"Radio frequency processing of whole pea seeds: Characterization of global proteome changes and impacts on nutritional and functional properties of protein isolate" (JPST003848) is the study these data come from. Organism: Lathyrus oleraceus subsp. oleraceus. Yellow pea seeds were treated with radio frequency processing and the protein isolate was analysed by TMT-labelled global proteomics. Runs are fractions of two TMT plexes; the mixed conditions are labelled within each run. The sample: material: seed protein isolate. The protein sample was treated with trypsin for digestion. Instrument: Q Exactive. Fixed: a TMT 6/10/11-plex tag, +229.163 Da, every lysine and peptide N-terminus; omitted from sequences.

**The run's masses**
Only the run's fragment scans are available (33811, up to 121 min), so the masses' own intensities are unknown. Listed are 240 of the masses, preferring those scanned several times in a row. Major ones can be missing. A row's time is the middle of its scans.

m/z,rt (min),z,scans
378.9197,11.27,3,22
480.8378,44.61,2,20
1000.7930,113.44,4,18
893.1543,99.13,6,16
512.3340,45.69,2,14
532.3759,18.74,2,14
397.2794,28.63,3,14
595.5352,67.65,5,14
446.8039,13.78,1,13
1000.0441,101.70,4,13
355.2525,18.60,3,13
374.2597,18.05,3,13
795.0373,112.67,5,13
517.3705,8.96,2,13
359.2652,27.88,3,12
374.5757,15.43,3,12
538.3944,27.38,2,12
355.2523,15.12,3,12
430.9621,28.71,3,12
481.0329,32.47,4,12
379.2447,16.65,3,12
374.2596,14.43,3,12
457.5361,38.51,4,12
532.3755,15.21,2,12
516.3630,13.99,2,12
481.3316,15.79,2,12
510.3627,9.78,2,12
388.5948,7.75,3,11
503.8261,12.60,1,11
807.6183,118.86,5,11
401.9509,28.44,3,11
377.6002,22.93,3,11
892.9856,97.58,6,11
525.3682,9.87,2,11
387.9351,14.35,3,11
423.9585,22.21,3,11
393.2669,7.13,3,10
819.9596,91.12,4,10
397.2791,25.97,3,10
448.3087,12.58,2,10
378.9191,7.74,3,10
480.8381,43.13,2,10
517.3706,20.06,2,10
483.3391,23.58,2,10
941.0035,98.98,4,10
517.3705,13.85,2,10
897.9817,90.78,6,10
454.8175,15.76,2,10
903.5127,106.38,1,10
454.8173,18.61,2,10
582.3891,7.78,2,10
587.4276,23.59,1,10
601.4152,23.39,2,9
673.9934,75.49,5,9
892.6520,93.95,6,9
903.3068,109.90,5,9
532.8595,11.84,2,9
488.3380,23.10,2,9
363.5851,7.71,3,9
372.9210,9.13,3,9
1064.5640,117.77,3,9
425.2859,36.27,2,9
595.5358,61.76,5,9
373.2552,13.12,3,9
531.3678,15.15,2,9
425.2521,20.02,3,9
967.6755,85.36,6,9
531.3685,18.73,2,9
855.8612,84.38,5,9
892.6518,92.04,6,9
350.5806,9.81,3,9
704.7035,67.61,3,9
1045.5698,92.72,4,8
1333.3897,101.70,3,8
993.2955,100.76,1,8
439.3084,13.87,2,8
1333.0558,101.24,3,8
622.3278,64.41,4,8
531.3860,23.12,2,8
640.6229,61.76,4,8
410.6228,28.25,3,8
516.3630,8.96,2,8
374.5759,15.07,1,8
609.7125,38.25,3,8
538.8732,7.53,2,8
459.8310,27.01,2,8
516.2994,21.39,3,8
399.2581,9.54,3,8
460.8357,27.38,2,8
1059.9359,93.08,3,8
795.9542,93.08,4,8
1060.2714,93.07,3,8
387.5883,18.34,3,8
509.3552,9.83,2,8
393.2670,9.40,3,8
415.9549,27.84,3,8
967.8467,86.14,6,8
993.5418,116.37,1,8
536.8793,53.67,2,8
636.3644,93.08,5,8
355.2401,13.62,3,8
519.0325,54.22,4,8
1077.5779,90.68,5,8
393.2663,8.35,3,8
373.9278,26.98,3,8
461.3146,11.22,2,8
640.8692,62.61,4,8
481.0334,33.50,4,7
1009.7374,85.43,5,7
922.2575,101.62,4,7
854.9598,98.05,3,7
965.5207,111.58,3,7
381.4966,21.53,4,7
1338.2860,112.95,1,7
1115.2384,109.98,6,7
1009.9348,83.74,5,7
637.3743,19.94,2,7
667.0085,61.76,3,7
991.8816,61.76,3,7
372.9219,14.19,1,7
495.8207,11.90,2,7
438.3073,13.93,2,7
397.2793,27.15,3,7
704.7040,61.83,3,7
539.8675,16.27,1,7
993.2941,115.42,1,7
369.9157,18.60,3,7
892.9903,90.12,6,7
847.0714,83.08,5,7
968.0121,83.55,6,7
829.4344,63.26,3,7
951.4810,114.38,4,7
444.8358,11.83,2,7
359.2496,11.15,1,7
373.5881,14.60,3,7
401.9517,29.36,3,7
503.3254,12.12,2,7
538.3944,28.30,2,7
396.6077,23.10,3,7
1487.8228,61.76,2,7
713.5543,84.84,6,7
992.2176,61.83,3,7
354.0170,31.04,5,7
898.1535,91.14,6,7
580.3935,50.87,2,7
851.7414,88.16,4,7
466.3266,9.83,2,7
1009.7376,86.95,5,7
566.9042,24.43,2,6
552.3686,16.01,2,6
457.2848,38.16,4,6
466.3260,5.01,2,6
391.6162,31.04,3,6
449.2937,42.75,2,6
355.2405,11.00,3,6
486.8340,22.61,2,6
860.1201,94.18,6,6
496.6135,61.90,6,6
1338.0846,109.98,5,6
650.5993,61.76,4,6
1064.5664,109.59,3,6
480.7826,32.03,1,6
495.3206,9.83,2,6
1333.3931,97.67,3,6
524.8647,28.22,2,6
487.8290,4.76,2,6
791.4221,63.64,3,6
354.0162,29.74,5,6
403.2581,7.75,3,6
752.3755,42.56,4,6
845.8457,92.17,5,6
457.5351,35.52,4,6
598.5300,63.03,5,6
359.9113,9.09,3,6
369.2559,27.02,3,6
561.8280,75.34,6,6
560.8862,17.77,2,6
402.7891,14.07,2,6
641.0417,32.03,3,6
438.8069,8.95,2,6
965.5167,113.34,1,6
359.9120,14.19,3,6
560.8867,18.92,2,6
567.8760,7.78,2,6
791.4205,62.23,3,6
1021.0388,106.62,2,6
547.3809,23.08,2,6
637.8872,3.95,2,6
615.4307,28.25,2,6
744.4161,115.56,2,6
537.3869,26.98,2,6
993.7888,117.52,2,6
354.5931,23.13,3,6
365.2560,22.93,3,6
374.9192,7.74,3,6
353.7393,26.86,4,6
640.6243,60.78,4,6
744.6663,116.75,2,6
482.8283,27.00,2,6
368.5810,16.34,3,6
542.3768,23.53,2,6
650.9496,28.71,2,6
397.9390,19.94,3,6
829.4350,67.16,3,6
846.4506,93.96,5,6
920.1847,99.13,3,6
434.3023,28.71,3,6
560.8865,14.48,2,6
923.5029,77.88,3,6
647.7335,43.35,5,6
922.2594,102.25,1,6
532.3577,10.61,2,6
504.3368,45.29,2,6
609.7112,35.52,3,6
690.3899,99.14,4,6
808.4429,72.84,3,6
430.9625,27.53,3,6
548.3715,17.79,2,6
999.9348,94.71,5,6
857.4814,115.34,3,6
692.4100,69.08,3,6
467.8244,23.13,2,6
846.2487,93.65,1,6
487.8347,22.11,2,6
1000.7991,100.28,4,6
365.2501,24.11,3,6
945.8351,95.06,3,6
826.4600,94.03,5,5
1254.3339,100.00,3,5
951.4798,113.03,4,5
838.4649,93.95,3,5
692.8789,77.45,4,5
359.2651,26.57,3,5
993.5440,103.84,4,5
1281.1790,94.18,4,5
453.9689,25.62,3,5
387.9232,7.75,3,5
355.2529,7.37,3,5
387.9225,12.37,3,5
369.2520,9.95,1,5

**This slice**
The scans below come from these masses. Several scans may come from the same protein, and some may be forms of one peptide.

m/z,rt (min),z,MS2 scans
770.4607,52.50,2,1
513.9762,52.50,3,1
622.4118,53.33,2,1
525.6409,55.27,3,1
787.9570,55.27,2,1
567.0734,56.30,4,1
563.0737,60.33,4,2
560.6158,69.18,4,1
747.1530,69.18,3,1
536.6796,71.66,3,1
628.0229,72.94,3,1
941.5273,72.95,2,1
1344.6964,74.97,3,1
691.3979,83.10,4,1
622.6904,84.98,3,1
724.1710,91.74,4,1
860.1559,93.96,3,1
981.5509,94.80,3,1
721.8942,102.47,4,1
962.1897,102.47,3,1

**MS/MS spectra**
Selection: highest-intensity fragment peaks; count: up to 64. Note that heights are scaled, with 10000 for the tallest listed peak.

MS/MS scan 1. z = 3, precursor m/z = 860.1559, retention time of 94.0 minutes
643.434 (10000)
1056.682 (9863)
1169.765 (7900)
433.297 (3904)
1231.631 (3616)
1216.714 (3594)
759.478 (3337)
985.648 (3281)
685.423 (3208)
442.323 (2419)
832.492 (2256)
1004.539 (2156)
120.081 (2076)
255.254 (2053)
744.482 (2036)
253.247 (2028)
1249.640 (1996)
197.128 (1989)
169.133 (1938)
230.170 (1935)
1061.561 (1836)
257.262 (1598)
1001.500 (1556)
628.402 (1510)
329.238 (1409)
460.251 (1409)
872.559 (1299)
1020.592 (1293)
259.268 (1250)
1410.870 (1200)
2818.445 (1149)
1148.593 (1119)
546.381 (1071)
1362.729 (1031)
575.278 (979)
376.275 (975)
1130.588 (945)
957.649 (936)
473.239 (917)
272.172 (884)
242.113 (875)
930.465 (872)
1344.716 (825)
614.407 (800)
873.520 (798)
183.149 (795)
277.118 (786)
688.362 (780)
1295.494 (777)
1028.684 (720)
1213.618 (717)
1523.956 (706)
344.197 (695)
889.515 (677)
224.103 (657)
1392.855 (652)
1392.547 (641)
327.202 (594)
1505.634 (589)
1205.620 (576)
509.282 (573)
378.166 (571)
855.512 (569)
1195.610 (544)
Fragment assignments: 376.275 = y1, 433.297 = y2, 546.381 = y3, 643.434 = y4, 744.482 = y5, 873.520 = y6, 1020.592 = y7, 1216.714 = y9, 329.238 = b1, 442.323 = b2, 628.402 = b3, 685.423 = b4, 832.492 = b5, 889.515 = b6, 1004.539 = b7, 1061.561 = b8, 1148.593 = b9, 1249.640 = b10, 1362.729 = b11, 855.512 = y6-H2O, 1130.588 = b9-H2O, 1231.631 = b10-H2O, 1344.716 = b11-H2O, 169.133 = internal PV-CO, 197.128 = internal PV, 277.118 = internal FE, 344.197 = internal PVF, 378.166 = internal FET, 473.239 = internal PVFE, 120.081 = imm(F), 230.170 = tag ion
Best match: VIWGFGDGSTIPVFETPIGK [highly likely]
Protein: 3-cyanoalanine hydratase (KIW84_074379, A0A9D4VSN1)

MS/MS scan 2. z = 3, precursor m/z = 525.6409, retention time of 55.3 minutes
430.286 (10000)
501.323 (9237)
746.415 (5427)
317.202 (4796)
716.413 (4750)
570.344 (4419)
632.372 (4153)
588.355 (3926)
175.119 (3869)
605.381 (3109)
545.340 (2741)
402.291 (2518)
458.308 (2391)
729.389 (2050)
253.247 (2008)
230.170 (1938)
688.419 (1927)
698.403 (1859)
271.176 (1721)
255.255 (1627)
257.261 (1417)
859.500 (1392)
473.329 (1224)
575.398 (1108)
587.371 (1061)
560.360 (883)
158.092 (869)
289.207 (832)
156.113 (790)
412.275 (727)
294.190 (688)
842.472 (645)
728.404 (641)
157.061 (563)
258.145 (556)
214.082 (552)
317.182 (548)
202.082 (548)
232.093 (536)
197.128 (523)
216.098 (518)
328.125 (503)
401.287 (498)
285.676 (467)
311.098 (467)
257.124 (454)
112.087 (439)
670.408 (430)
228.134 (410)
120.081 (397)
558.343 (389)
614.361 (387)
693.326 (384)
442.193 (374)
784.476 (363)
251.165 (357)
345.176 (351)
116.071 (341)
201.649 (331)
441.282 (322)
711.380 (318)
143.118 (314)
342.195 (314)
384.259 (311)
Fragment assignments: 175.119 = y1, 401.287 = y3, 458.308 = y4, 545.340 = y5, 632.372 = y6, 746.415 = y7, 859.500 = y8, 317.202 = b1, 430.286 = b2, 501.323 = b3, 588.355 = b4, 716.413 = b5, 158.092 = y1-NH3, 271.176 = y2-NH3, 384.259 = y3-NH3, 441.282 = y4-NH3, 614.361 = y6-H2O, 728.404 = y7-H2O, 729.389 = y7-NH3, 842.472 = y8-NH3, 412.275 = b2-H2O, 570.344 = b4-H2O, 698.403 = b5-H2O, 289.207 = a1, 402.291 = a2, 473.329 = a3, 560.360 = a4, 688.419 = a5, 202.082 = internal NS, 214.082 = internal SSG-H2O, 216.098 = internal SQ, 228.134 = internal LN, 232.093 = internal SSG, 258.145 = internal SGL, 345.176 = internal SSGL, 112.087 = imm(R-NH3), 230.170 = tag ion
Best match: SIASQLNSSGLLR [almost certain]
Protein: Succinate-semialdehyde dehydrogenase (KIW84_010327, A0A9D4YJN2)

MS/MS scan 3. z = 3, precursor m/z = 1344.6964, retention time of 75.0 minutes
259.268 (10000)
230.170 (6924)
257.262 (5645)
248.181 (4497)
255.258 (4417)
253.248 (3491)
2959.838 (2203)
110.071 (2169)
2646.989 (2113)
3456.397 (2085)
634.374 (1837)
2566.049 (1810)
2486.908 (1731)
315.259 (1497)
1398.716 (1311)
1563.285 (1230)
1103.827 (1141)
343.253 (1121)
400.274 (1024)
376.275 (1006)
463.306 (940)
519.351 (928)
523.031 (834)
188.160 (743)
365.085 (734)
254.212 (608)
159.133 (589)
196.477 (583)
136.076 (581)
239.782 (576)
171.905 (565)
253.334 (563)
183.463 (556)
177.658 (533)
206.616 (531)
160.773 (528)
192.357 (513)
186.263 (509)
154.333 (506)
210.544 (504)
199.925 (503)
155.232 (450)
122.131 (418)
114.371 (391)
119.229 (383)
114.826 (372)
Fragment assignments: -
Best match: unknown

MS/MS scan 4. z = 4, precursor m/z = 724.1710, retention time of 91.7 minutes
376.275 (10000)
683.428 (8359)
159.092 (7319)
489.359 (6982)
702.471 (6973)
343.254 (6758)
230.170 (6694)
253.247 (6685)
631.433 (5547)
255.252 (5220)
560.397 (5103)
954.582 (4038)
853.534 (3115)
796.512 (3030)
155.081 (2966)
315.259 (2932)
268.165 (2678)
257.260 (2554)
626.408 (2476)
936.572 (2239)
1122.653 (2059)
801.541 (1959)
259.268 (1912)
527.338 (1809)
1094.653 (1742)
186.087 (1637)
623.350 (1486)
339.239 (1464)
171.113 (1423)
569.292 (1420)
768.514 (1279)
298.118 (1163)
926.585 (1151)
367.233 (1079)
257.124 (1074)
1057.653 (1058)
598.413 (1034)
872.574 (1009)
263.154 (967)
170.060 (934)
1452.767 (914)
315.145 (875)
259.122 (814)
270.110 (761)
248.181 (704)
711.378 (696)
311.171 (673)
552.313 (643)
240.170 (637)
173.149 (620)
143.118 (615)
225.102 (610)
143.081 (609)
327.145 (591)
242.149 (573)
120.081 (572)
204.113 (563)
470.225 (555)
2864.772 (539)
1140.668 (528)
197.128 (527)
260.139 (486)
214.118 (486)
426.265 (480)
Fragment assignments: 376.275 = y1, 489.359 = y2, 560.397 = y3, 631.433 = y4, 702.471 = y5, 801.541 = y6, 872.574 = y7, 1057.653 = y9, 343.254 = b1, 527.338 = b3, 626.408 = b4, 683.428 = b5, 796.512 = b6, 853.534 = b7, 954.582 = b8, 1140.668 = b9, 936.572 = b8-H2O, 1122.653 = b9-H2O, 1452.767 = b12-H2O, 315.259 = a1, 598.413 = a4, 768.514 = a6, 926.585 = a8, 143.081 = internal AA, 143.118 = internal GL-CO, 155.081 = internal PG, 171.113 = internal GL, 186.087 = internal GQ, 214.118 = internal AAA, 242.149 = internal AVA, 257.124 = internal GQA, 268.165 = internal PGL, 270.110 = internal DPG, 315.145 = internal WQ, 367.233 = internal PGLV, 552.313 = internal PGLVGQ, 159.092 = imm(W), 230.170 = tag ion
Best match: IPSVGLGTWQSDPGLVGQAVAAAIK [almost certain]
Protein: NADPH-dependent aldo-keto reductase (KIW84_043343, A0A9D4XF56)

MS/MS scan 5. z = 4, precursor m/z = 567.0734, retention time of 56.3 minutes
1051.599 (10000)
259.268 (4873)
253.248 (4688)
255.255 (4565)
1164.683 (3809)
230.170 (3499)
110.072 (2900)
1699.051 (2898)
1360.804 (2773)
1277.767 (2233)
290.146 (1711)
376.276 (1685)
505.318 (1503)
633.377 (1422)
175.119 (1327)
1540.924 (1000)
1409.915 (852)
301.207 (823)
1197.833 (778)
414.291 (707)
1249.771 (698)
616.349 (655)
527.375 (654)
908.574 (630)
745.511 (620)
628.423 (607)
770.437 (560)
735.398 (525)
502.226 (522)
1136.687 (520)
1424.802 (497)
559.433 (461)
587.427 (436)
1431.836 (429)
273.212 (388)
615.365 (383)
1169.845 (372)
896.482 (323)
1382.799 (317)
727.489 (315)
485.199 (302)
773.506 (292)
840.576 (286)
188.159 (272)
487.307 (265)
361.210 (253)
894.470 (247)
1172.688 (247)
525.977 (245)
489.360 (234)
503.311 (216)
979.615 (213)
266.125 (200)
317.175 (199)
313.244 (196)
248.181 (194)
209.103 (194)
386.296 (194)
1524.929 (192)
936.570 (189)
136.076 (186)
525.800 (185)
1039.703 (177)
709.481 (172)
Fragment assignments: 376.276 = y1, 505.318 = y2, 633.377 = y3, 770.437 = y4, 587.427 = b1, 773.506 = b2, 936.570 = b3, 1051.599 = b4, 1164.683 = b5, 1277.767 = b6, 1424.802 = b7, 487.307 = y2-H2O, 615.365 = y3-H2O, 616.349 = y3-NH3, 1360.804 = b7-CH4SO, 1431.836 = b8-CH4SO, 559.433 = a1, 745.511 = a2, 908.574 = a3, 1136.687 = a5, 1249.771 = a6, 209.103 = internal AH, 266.125 = internal HQ, 110.072 = imm(H), 136.076 = imm(Y), 230.170 = tag ion
Best match: KWYDLLM[+15.9949]AHQEK [almost certain]
Protein: Succinate-semialdehyde dehydrogenase (KIW84_010327, A0A9D4YJN2)
Probable second peptide in the scan: AILTVLKPDDR (3+, m/z 567.02): 175.119 = y1, 290.146 = y2, 414.291 = b2, 502.226 = y4, 527.375 = b3, 628.423 = b4, 727.489 = b5, 840.576 = b6, 1172.688 = y8, 1197.833 = b7, 1409.915 = b9

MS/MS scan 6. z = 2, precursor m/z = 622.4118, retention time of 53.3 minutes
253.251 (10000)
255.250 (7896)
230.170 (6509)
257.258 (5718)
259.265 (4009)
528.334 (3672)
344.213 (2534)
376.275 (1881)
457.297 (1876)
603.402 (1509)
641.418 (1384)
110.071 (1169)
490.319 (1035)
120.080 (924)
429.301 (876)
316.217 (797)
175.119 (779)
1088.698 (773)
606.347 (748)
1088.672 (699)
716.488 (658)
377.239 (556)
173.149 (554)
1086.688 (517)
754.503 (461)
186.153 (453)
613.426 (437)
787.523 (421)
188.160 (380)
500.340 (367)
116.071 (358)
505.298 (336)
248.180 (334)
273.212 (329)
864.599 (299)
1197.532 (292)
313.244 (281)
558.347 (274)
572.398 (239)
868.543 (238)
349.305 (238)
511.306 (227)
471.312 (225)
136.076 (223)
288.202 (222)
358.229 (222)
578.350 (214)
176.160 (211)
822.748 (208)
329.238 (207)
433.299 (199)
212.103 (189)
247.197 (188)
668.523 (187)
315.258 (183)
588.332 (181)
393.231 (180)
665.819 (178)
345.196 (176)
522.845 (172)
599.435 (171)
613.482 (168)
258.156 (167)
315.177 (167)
Fragment assignments: 376.275 = y1, 490.319 = y2, 603.402 = y3, 716.488 = y4, 787.523 = y5, 344.213 = b1, 457.297 = b2, 528.334 = b3, 641.418 = b4, 754.503 = b5, 868.543 = b6, 511.306 = b3-NH3, 316.217 = a1, 429.301 = a2, 500.340 = a3, 613.426 = a4, 230.170 = tag ion
Best match: NLAILNK [almost certain]
Protein: Syntaxin-52 (KIW84_054867, A0A9D4WWJ5)

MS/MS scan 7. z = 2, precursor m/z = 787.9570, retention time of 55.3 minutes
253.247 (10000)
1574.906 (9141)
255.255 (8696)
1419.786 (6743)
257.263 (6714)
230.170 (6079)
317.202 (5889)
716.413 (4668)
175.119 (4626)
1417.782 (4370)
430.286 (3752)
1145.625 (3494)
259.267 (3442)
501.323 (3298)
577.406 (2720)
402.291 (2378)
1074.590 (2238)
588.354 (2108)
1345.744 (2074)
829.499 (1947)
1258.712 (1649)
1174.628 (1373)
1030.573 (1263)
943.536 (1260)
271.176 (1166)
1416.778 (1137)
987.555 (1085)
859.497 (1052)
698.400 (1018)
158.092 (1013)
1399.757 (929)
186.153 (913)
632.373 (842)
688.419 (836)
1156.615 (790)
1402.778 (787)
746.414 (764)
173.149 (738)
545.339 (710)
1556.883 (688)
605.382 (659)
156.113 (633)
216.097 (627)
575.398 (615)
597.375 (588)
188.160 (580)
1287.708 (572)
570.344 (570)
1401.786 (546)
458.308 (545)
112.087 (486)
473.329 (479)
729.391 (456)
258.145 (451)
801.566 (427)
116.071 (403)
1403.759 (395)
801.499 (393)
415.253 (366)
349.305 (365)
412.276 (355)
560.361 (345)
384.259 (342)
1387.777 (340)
The same neutral mass as scan 2, in a different charge state and at about the same time. The peaks in common include that scan's b4, b5, y1, y4, y5, y6, y7 and y8.
Fragment assignments: 175.119 = y1, 458.308 = y4, 545.339 = y5, 632.373 = y6, 746.414 = y7, 859.497 = y8, 987.555 = y9, 1074.590 = y10, 1145.625 = y11, 1258.712 = y12, 317.202 = b1, 430.286 = b2, 501.323 = b3, 588.354 = b4, 716.413 = b5, 829.499 = b6, 943.536 = b7, 1030.573 = b8, 1174.628 = b10, 1287.708 = b11, 158.092 = y1-NH3, 271.176 = y2-NH3, 384.259 = y3-NH3, 729.391 = y7-NH3, 412.276 = b2-H2O, 570.344 = b4-H2O, 698.400 = b5-H2O, 1156.615 = b10-H2O, 402.291 = a2, 473.329 = a3, 560.361 = a4, 688.419 = a5, 801.499 = a6, 1574.906 = parent, 216.097 = internal SQ, 258.145 = internal SGL, 112.087 = imm(R-NH3), 230.170 = tag ion
Best match: SIASQLNSSGLLR [almost certain]
Protein: Succinate-semialdehyde dehydrogenase (KIW84_010327, A0A9D4YJN2)

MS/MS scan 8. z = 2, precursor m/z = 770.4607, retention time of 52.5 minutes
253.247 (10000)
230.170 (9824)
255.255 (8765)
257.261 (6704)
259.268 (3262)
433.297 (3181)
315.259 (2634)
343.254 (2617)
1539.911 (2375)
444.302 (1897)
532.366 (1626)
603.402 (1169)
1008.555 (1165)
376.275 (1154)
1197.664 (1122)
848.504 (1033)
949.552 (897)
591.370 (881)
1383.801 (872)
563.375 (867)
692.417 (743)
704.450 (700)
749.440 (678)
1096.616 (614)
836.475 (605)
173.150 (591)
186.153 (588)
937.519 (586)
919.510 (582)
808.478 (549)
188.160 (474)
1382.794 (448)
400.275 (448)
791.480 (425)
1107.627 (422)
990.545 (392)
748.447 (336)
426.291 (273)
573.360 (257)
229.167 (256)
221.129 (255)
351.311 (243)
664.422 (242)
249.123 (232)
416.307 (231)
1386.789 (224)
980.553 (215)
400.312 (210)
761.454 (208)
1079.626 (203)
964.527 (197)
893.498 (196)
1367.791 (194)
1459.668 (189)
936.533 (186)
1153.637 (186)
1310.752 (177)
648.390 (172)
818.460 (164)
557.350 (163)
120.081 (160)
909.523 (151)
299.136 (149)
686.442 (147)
Fragment assignments: 376.275 = y1, 433.297 = y2, 532.366 = y3, 603.402 = y4, 704.450 = y5, 791.480 = y6, 848.504 = y7, 949.552 = y8, 1096.616 = y9, 1197.664 = y10, 343.254 = b1, 444.302 = b2, 591.370 = b3, 692.417 = b4, 749.440 = b5, 836.475 = b6, 937.519 = b7, 1008.555 = b8, 1107.627 = b9, 686.442 = y5-H2O, 426.291 = b2-H2O, 573.360 = b3-H2O, 818.460 = b6-H2O, 919.510 = b7-H2O, 990.545 = b8-H2O, 315.259 = a1, 416.307 = a2, 563.375 = a3, 664.422 = a4, 808.478 = a6, 909.523 = a7, 1079.626 = a9, 761.454 = parent-H2O 2+, 1539.911 = parent, 120.081 = imm(F), 230.170 = tag ion
Best match: ITFTGSTAVGK [almost certain]
Protein: Succinate-semialdehyde dehydrogenase (KIW84_010327, A0A9D4YJN2)

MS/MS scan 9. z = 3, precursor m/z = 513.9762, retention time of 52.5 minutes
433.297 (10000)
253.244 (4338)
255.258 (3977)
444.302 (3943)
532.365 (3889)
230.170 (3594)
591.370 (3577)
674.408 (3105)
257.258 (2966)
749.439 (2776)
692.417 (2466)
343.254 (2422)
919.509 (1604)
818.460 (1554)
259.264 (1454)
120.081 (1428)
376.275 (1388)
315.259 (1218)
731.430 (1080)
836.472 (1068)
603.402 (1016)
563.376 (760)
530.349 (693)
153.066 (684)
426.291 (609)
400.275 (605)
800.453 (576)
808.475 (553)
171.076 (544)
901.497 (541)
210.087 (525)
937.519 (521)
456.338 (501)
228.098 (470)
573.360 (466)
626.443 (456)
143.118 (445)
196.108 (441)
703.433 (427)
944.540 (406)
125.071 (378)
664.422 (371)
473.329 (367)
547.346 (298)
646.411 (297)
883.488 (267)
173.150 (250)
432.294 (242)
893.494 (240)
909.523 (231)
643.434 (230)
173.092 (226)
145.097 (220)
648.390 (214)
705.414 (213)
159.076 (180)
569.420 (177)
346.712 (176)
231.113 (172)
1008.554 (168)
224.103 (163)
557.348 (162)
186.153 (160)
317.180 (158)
Same neutral mass as scan 8, at another charge and at about the same time. Recurring here: that scan's b5, b6, b7, b8, y1, y2, y3 and y4.
Fragment assignments: 376.275 = y1, 433.297 = y2, 532.365 = y3, 603.402 = y4, 343.254 = b1, 444.302 = b2, 591.370 = b3, 692.417 = b4, 749.439 = b5, 836.472 = b6, 937.519 = b7, 1008.554 = b8, 426.291 = b2-H2O, 573.360 = b3-H2O, 674.408 = b4-H2O, 731.430 = b5-H2O, 818.460 = b6-H2O, 919.509 = b7-H2O, 315.259 = a1, 563.376 = a3, 664.422 = a4, 808.475 = a6, 909.523 = a7, 145.097 = internal TA-CO, 159.076 = internal TG, 173.092 = internal TA, 120.081 = imm(F), 230.170 = tag ion
Best match: ITFTGSTAVGK [almost certain]
Protein: Succinate-semialdehyde dehydrogenase (KIW84_010327, A0A9D4YJN2)

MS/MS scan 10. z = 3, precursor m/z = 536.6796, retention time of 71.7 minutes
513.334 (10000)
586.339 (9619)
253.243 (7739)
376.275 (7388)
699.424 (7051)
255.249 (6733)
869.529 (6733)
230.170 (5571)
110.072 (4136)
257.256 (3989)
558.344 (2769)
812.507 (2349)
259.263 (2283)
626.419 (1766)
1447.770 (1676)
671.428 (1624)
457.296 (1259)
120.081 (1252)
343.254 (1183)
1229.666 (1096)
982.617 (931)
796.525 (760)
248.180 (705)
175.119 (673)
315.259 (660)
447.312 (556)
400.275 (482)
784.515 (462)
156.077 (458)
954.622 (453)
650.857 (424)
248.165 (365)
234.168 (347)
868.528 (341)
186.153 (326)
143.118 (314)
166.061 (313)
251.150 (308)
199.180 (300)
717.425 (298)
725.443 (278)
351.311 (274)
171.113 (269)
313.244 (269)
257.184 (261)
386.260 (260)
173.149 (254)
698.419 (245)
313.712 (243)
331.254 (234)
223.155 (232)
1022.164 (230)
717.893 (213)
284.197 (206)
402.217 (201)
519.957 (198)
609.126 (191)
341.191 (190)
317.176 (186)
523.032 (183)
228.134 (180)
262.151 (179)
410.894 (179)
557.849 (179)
Fragment assignments: 376.275 = y1, 513.334 = y2, 626.419 = y3, 313.712 = y3 2+, 796.525 = y5, 343.254 = b1, 400.275 = b2, 457.296 = b3, 586.339 = b4, 699.424 = b5, 812.507 = b6, 869.529 = b7, 982.617 = b8, 315.259 = a1, 558.344 = a4, 671.428 = a5, 784.515 = a6, 954.622 = a8, 143.118 = internal LG-CO, 171.113 = internal LG, 223.155 = internal LH-CO, 251.150 = internal LH, 284.197 = internal LLG, 110.072 = imm(H), 230.170 = tag ion
Best match: LGGELLGLLHK [almost certain]
Protein: Ornithine aminotransferase (OAT, B1A0U3)

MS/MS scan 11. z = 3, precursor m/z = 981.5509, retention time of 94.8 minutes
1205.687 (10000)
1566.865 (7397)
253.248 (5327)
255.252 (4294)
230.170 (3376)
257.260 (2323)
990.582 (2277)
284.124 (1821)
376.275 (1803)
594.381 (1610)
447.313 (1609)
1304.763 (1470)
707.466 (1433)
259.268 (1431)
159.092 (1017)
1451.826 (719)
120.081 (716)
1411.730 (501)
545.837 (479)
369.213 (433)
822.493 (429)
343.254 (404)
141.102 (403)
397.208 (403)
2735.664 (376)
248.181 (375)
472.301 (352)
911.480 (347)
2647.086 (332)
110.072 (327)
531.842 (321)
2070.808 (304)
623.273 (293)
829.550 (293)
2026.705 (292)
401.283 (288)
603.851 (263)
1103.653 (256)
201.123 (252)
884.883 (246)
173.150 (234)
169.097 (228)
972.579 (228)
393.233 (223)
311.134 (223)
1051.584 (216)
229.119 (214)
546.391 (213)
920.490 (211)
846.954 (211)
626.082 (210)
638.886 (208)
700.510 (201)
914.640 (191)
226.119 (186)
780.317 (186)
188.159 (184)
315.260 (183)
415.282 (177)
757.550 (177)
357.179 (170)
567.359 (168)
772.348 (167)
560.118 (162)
Fragment assignments: 376.275 = y1, 447.313 = y2, 594.381 = y3, 707.466 = y4, 822.493 = y5, 990.582 = y7, 1103.653 = y8, 343.254 = b1, 700.510 = b2, 829.550 = b3, 415.282 = b3 2+, 472.301 = b4 2+, 545.837 = b5 2+, 1205.687 = b6, 1304.763 = b7, 1451.826 = b8, 1566.865 = b9, 920.490 = b11 2+, 972.579 = y7-H2O, 911.480 = b11-H2O 2+, 315.260 = a1, 141.102 = internal PA-CO, 169.097 = internal PA, 201.123 = internal SI, 229.119 = internal DL, 284.124 = internal PAD, 369.213 = internal SIPA, 397.208 = internal IPAD, 120.081 = imm(F), 159.092 = imm(W), 230.170 = tag ion
Best match: IKENFDVFDWSIPADLFAK [almost certain]
Protein: NADPH-dependent aldo-keto reductase (KIW84_043343, A0A9D4XF56)

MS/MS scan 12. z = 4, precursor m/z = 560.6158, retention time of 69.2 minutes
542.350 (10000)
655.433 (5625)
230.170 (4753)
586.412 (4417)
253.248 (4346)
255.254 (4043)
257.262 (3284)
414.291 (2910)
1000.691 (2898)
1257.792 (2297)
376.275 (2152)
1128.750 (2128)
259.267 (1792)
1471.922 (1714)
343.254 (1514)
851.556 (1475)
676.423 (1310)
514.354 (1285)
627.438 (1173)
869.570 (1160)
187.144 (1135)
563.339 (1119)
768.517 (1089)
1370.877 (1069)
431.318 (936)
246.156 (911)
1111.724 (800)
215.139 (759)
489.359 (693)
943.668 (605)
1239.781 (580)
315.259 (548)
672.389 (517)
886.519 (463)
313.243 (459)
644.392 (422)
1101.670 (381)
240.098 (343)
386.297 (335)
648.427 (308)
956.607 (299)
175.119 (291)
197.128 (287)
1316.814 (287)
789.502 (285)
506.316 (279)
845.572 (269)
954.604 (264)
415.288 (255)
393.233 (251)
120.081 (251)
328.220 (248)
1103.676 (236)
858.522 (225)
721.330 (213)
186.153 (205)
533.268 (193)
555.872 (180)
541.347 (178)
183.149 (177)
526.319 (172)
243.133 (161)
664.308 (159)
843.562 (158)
Fragment assignments: 376.275 = y1, 489.359 = y2, 586.412 = y3, 943.668 = y4, 1000.691 = y5, 1128.750 = y6, 1257.792 = y7, 1370.877 = y8, 1471.922 = y9, 343.254 = b1, 414.291 = b2, 542.350 = b3, 655.433 = b4, 768.517 = b5, 869.570 = b6, 1111.724 = y6-NH3, 1239.781 = y7-H2O, 851.556 = b6-H2O, 315.259 = a1, 386.297 = a2, 514.354 = a3, 627.438 = a4, 187.144 = internal IT-CO, 197.128 = internal IT-H2O, 215.139 = internal IT, 243.133 = internal LE, 328.220 = internal LIT, 415.288 = internal GK, 672.389 = internal EQGK, 230.170 = tag ion
Best match: LAQLITLEQGKPLK [almost certain]
Protein: Succinate-semialdehyde dehydrogenase (KIW84_010327, A0A9D4YJN2)

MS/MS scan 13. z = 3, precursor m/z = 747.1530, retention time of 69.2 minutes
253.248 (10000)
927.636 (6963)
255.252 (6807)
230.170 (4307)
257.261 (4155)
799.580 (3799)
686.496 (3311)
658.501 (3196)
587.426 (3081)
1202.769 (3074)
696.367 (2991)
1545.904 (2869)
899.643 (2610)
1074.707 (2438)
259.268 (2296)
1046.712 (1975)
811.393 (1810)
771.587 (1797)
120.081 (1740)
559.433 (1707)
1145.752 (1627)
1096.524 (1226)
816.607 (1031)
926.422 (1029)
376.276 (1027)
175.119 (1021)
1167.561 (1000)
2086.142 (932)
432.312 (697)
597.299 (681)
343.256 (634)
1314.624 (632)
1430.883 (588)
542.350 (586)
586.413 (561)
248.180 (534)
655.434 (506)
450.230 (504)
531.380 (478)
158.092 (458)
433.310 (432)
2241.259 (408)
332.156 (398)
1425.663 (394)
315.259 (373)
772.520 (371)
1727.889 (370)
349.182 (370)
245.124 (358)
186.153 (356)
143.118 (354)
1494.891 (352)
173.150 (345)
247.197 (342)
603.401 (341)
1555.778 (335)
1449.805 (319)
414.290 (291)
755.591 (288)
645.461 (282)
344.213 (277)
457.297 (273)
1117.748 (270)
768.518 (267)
The same neutral mass as scan 12, in a different charge state and at about the same time. The peaks in common include that scan's b1, b2, b3, b4, b5, y1 and y3.
Fragment assignments: 376.276 = y1, 586.413 = y3, 343.256 = b1, 414.290 = b2, 542.350 = b3, 655.434 = b4, 768.518 = b5, 315.259 = a1, 230.170 = tag ion
Best match: LAQLITLEQGKPLK [highly likely]
Protein: Succinate-semialdehyde dehydrogenase (KIW84_010327, A0A9D4YJN2)

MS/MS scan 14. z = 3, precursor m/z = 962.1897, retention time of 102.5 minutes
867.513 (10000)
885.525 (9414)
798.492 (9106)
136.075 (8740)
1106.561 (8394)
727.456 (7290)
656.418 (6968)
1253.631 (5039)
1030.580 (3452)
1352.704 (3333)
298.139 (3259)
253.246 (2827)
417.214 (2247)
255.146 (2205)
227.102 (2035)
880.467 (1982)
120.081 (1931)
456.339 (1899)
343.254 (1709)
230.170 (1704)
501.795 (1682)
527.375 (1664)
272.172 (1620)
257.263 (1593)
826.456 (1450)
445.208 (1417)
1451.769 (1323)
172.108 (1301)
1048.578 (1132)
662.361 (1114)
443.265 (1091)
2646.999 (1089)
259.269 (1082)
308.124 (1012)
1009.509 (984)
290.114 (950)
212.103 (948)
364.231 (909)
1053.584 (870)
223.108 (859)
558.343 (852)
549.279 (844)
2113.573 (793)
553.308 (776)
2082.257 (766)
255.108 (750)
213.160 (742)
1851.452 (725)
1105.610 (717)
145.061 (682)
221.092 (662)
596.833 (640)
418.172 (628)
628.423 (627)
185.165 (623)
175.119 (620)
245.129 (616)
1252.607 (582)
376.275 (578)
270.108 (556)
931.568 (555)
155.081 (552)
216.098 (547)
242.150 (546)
Fragment assignments: 175.119 = y1, 272.172 = y2, 549.279 = y5, 662.361 = y6, 880.467 = y8, 1009.509 = y9, 1106.561 = y10, 1253.631 = y11, 1352.704 = y12, 1451.769 = y13, 343.254 = b1, 456.339 = b2, 527.375 = b3, 656.418 = b4, 727.456 = b5, 798.492 = b6, 885.525 = b7, 1048.578 = b8, 1105.610 = b9, 255.146 = y2-NH3, 867.513 = b7-H2O, 1030.580 = b8-H2O, 628.423 = a4, 145.061 = internal GS, 185.165 = internal LV-CO, 213.160 = internal LV, 216.098 = internal SQ, 221.092 = internal YG, 227.102 = internal PE, 242.150 = internal QL, 245.129 = internal FP, 290.114 = internal SYG-H2O, 298.139 = internal PEA, 308.124 = internal SYG, 443.265 = internal VVFP, 445.208 = internal FPEA, 120.081 = imm(F), 136.075 = imm(Y), 230.170 = tag ion
Best match: LLAEAASYGSQLVVFPEAFIGGYPR [almost certain]
Protein: 3-cyanoalanine hydratase (KIW84_074379, A0A9D4VSN1)

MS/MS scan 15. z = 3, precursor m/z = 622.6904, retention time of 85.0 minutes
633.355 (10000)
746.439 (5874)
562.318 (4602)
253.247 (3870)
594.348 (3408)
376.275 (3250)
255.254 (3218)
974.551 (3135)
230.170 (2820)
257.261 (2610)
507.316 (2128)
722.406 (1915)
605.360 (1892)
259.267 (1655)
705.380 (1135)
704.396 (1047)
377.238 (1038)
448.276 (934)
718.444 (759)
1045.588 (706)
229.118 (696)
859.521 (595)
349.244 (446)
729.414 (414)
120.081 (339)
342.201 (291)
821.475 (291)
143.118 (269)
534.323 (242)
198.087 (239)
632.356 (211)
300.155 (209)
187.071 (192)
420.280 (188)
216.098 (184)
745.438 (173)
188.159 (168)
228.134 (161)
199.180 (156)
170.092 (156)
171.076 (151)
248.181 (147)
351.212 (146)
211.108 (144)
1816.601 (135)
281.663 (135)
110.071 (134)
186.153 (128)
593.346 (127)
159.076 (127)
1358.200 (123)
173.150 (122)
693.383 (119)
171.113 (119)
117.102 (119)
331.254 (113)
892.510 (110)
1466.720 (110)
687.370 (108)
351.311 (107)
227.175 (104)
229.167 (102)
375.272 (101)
Fragment assignments: 376.275 = y1, 507.316 = y2, 594.348 = y3, 722.406 = y4, 821.475 = y5, 892.510 = y6, 377.238 = b1, 448.276 = b2, 562.318 = b3, 633.355 = b4, 746.439 = b5, 859.521 = b6, 974.551 = b7, 1045.588 = b8, 704.396 = y4-H2O, 705.380 = y4-NH3, 729.414 = b5-NH3, 349.244 = a1, 420.280 = a2, 534.323 = a3, 605.360 = a4, 718.444 = a5, 143.118 = internal AV-CO, 159.076 = internal DA-CO, 171.113 = internal AV, 187.071 = internal DA, 198.087 = internal QS-H2O, 199.180 = internal LL-CO, 216.098 = internal QS, 227.175 = internal LL, 228.134 = internal VQ, 229.118 = internal LD, 300.155 = internal LDA, 342.201 = internal LLD, 120.081 = imm(F), 230.170 = tag ion
Best match: FANALLDAVQSMK [almost certain]
Protein: Succinate-semialdehyde dehydrogenase (KIW84_010327, A0A9D4YJN2)

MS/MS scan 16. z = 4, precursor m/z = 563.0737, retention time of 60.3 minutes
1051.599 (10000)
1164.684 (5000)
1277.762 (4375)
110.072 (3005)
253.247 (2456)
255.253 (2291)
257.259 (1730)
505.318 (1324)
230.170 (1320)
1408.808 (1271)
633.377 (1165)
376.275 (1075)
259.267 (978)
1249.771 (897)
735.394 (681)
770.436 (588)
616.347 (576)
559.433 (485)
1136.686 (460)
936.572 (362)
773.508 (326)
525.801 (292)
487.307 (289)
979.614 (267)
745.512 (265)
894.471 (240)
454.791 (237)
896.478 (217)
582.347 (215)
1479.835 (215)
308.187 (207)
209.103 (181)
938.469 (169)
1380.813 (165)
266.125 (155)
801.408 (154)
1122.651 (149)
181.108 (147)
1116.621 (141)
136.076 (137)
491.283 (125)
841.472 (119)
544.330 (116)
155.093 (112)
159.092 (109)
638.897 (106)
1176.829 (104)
Relative to scan 5, the neutral mass is about 16.00 Da lighter. Shared peaks include that scan's b3, b4, b5, b6, y1, y2, y3 and y4. Shifted by that mass: that scan's b7 to 1408.808.
Fragment assignments: 376.275 = y1, 505.318 = y2, 633.377 = y3, 770.436 = y4, 841.472 = y5, 773.508 = b2, 936.572 = b3, 1051.599 = b4, 1164.684 = b5, 1277.762 = b6, 1408.808 = b7, 1479.835 = b8, 487.307 = y2-H2O, 616.347 = y3-NH3, 308.187 = y3-H2O 2+, 559.433 = a1, 745.512 = a2, 1136.686 = a5, 1249.771 = a6, 1380.813 = a7, 181.108 = internal AH-CO, 209.103 = internal AH, 266.125 = internal HQ, 110.072 = imm(H), 136.076 = imm(Y), 159.092 = imm(W), 230.170 = tag ion
Best match: KWYDLLMAHQEK [almost certain]
Protein: Succinate-semialdehyde dehydrogenase (KIW84_010327, A0A9D4YJN2)

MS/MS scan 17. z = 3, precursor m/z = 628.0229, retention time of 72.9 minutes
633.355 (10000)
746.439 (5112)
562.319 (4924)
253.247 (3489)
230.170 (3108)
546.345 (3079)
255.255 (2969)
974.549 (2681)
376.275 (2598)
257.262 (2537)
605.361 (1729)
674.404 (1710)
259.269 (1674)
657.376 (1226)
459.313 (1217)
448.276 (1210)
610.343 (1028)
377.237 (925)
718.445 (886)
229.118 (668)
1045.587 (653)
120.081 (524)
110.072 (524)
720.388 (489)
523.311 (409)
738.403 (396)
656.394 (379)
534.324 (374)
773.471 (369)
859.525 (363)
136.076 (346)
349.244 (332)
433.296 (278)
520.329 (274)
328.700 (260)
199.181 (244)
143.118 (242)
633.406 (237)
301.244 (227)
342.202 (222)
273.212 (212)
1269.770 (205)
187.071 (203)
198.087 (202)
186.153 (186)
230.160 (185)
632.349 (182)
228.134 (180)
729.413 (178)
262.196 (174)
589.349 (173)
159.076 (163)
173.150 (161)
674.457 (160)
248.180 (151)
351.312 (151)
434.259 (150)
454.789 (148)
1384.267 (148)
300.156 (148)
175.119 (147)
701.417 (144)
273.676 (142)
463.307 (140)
Compared with scan 15, this peptide measures about 16.00 Da heavier. The peaks in common include scan 15's b2, b3, b4, b5, b6, b7, b8 and y1. Shifted by that mass: scan 15's y2 to 523.311, y3 to 610.343, y4 to 738.403.
Fragment assignments: 376.275 = y1, 523.311 = y2, 610.343 = y3, 738.403 = y4, 377.237 = b1, 448.276 = b2, 562.319 = b3, 633.355 = b4, 746.439 = b5, 859.525 = b6, 974.549 = b7, 1045.587 = b8, 459.313 = y2-CH4SO, 546.345 = y3-CH4SO, 674.404 = y4-CH4SO, 720.388 = y4-H2O, 773.471 = y5-CH4SO, 729.413 = b5-NH3, 349.244 = a1, 534.324 = a3, 605.361 = a4, 718.445 = a5, 159.076 = internal DA-CO, 187.071 = internal DA, 228.134 = internal VQ, 229.118 = internal LD, 300.156 = internal LDA, 342.202 = internal LLD, 120.081 = imm(F), 230.170 = tag ion
Best match: FANALLDAVQSM[+15.9949]K [almost certain]
Protein: Succinate-semialdehyde dehydrogenase (KIW84_010327, A0A9D4YJN2)

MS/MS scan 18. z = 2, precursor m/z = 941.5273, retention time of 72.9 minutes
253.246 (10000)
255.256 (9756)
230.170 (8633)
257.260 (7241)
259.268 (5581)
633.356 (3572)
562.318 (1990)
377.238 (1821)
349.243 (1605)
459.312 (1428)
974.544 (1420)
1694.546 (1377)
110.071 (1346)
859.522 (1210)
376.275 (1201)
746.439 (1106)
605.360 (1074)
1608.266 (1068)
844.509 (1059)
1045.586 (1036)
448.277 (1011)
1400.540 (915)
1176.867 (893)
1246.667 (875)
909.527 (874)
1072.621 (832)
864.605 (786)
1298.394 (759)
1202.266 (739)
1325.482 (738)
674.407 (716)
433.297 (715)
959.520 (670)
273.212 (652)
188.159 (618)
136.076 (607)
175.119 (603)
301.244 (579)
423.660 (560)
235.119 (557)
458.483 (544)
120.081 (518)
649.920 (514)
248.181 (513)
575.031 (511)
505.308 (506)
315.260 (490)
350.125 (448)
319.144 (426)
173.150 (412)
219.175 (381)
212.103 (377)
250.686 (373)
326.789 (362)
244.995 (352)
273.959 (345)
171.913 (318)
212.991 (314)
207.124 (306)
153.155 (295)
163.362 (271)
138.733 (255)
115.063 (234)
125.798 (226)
Same neutral mass as scan 17, at another charge and at about the same time. The peaks in common include that scan's b2, b3, b4, b5, b6, b7, b8 and y1.
Fragment assignments: 376.275 = y1, 377.238 = b1, 448.277 = b2, 562.318 = b3, 633.356 = b4, 746.439 = b5, 859.522 = b6, 974.544 = b7, 1045.586 = b8, 459.312 = y2-CH4SO, 674.407 = y4-CH4SO, 844.509 = y6-CH4SO, 1072.621 = y8-CH4SO, 349.243 = a1, 605.360 = a4, 909.527 = parent-CH4SO 2+, 120.081 = imm(F), 230.170 = tag ion
Best match: FANALLDAVQSM[+15.9949]K [almost certain]
Protein: Succinate-semialdehyde dehydrogenase (KIW84_010327, A0A9D4YJN2)

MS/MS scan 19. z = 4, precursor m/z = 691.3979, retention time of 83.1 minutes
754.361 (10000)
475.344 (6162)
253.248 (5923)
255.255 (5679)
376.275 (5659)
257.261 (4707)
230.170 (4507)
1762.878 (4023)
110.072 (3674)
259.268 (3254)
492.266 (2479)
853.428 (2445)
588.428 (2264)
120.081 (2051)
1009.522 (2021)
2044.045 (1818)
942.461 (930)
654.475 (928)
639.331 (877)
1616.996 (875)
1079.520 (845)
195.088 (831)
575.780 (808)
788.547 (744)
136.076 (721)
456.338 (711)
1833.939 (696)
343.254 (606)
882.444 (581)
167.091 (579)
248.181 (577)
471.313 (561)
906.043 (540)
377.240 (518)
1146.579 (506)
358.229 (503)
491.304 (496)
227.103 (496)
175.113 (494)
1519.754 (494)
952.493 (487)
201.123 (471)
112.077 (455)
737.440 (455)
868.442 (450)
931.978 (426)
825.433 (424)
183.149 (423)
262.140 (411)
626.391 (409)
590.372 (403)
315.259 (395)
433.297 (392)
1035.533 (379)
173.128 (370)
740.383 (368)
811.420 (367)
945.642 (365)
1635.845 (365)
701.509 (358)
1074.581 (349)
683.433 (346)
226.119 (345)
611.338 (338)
Fragment assignments: 376.275 = y1, 475.344 = y2, 588.428 = y3, 701.509 = y4, 788.547 = y5, 1616.996 = y12, 906.043 = y14 2+, 377.240 = b1, 492.266 = b2, 639.331 = b3, 754.361 = b4, 853.428 = b5, 952.493 = b6, 1009.522 = b7, 1146.579 = b8, 1762.878 = b13, 683.433 = y10-NH3 2+, 1519.754 = b11-NH3, 2044.045 = b16-H2O, 611.338 = a3, 825.433 = a5, 167.091 = internal GH-CO, 173.128 = internal LS-CO, 195.088 = internal GH, 201.123 = internal LS, 227.103 = internal PE, 110.072 = imm(H), 120.081 = imm(F), 136.076 = imm(Y), 230.170 = tag ion
Best match: FDFDVVGHYARPEVLSLIVK [almost certain]
Protein: 3-cyanoalanine hydratase (KIW84_074379, A0A9D4VSN1)

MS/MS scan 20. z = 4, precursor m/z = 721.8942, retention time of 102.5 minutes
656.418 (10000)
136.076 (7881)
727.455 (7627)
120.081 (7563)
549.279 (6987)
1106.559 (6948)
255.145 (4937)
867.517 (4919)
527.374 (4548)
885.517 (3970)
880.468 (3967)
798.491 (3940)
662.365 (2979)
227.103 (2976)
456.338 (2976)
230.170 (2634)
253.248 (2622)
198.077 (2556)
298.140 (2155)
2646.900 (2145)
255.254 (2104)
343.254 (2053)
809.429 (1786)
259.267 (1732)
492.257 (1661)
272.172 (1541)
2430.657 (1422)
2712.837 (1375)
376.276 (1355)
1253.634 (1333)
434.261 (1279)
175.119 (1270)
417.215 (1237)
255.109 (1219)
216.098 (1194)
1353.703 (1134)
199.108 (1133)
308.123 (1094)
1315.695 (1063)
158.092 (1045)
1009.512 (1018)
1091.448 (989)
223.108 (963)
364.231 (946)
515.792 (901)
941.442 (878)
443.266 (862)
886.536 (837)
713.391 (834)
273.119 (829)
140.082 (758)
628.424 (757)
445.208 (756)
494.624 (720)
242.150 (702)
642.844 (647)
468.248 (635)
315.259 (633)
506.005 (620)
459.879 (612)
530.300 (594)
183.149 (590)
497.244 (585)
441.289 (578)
The same neutral mass as scan 14, at another charge and at about the same time. Shared peaks include scan 14's y1, y2, y5, y6, y8, y9, y10 and y11.
Fragment assignments: 175.119 = y1, 272.172 = y2, 492.257 = y4, 549.279 = y5, 662.365 = y6, 809.429 = y7, 880.468 = y8, 1009.512 = y9, 1106.559 = y10, 1253.634 = y11, 343.254 = b1, 456.338 = b2, 527.374 = b3, 656.418 = b4, 727.455 = b5, 798.491 = b6, 885.517 = b7, 158.092 = y1-NH3, 255.145 = y2-NH3, 867.517 = b7-H2O, 315.259 = a1, 628.424 = a4, 199.108 = internal PE-CO, 216.098 = internal SQ, 227.103 = internal PE, 242.150 = internal QL, 255.109 = internal GSQ-H2O, 273.119 = internal GSQ, 298.140 = internal PEA, 308.123 = internal SYG, 443.266 = internal VVFP, 445.208 = internal FPEA, 120.081 = imm(F), 136.076 = imm(Y), 230.170 = tag ion
Best match: LLAEAASYGSQLVVFPEAFIGGYPR [almost certain]
Protein: 3-cyanoalanine hydratase (KIW84_074379, A0A9D4VSN1)

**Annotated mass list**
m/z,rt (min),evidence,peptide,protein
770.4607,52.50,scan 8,ITFTGSTAVGK,Succinate-semialdehyde dehydrogenase (A0A9D4YJN2)
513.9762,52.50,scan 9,ITFTGSTAVGK,Succinate-semialdehyde dehydrogenase (A0A9D4YJN2)
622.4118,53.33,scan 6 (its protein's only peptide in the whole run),NLAILNK,Syntaxin-52 (A0A9D4WWJ5) (rests on one peptide)
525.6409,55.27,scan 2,SIASQLNSSGLLR,Succinate-semialdehyde dehydrogenase (A0A9D4YJN2)
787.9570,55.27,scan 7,SIASQLNSSGLLR,Succinate-semialdehyde dehydrogenase (A0A9D4YJN2)
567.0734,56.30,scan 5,KWYDLLM[+15.9949]AHQEK,Succinate-semialdehyde dehydrogenase (A0A9D4YJN2)
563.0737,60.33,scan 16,KWYDLLMAHQEK,Succinate-semialdehyde dehydrogenase (A0A9D4YJN2)
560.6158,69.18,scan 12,LAQLITLEQGKPLK,Succinate-semialdehyde dehydrogenase (A0A9D4YJN2)
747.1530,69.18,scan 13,LAQLITLEQGKPLK,Succinate-semialdehyde dehydrogenase (A0A9D4YJN2)
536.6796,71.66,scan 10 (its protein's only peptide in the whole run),LGGELLGLLHK,OAT (rests on one peptide)
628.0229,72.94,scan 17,FANALLDAVQSM[+15.9949]K,Succinate-semialdehyde dehydrogenase (A0A9D4YJN2)
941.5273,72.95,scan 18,FANALLDAVQSM[+15.9949]K,Succinate-semialdehyde dehydrogenase (A0A9D4YJN2)
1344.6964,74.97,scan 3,no label,-
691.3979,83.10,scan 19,FDFDVVGHYARPEVLSLIVK,3-cyanoalanine hydratase (A0A9D4VSN1)
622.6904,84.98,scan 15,FANALLDAVQSMK,Succinate-semialdehyde dehydrogenase (A0A9D4YJN2)
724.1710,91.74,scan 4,IPSVGLGTWQSDPGLVGQAVAAAIK,NADPH-dependent aldo-keto reductase (A0A9D4XF56)
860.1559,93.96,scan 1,VIWGFGDGSTIPVFETPIGK,3-cyanoalanine hydratase (A0A9D4VSN1)
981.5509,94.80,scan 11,IKENFDVFDWSIPADLFAK,NADPH-dependent aldo-keto reductase (A0A9D4XF56)
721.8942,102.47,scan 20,LLAEAASYGSQLVVFPEAFIGGYPR,3-cyanoalanine hydratase (A0A9D4VSN1)
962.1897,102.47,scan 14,LLAEAASYGSQLVVFPEAFIGGYPR,3-cyanoalanine hydratase (A0A9D4VSN1)

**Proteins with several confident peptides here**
- Scans 1, 14, 19 and 20: 3 peptides of 3-cyanoalanine hydratase (KIW84_074379, A0A9D4VSN1). These scans cover residues 70-94, 182-201 and 326-345 of its 366 residues.
- Scans 2, 5, 7, 8, 9, 12, 13, 15, 16, 17 and 18: 5 peptides of Succinate-semialdehyde dehydrogenase (KIW84_010327, A0A9D4YJN2). These scans cover residues 87-99, 167-192, 318-328 and 394-406 of its 575 residues.
- Scans 4 and 11: 2 peptides of NADPH-dependent aldo-keto reductase (KIW84_043343, A0A9D4XF56). These scans cover residues 16-40 and 263-281 of its 441 residues.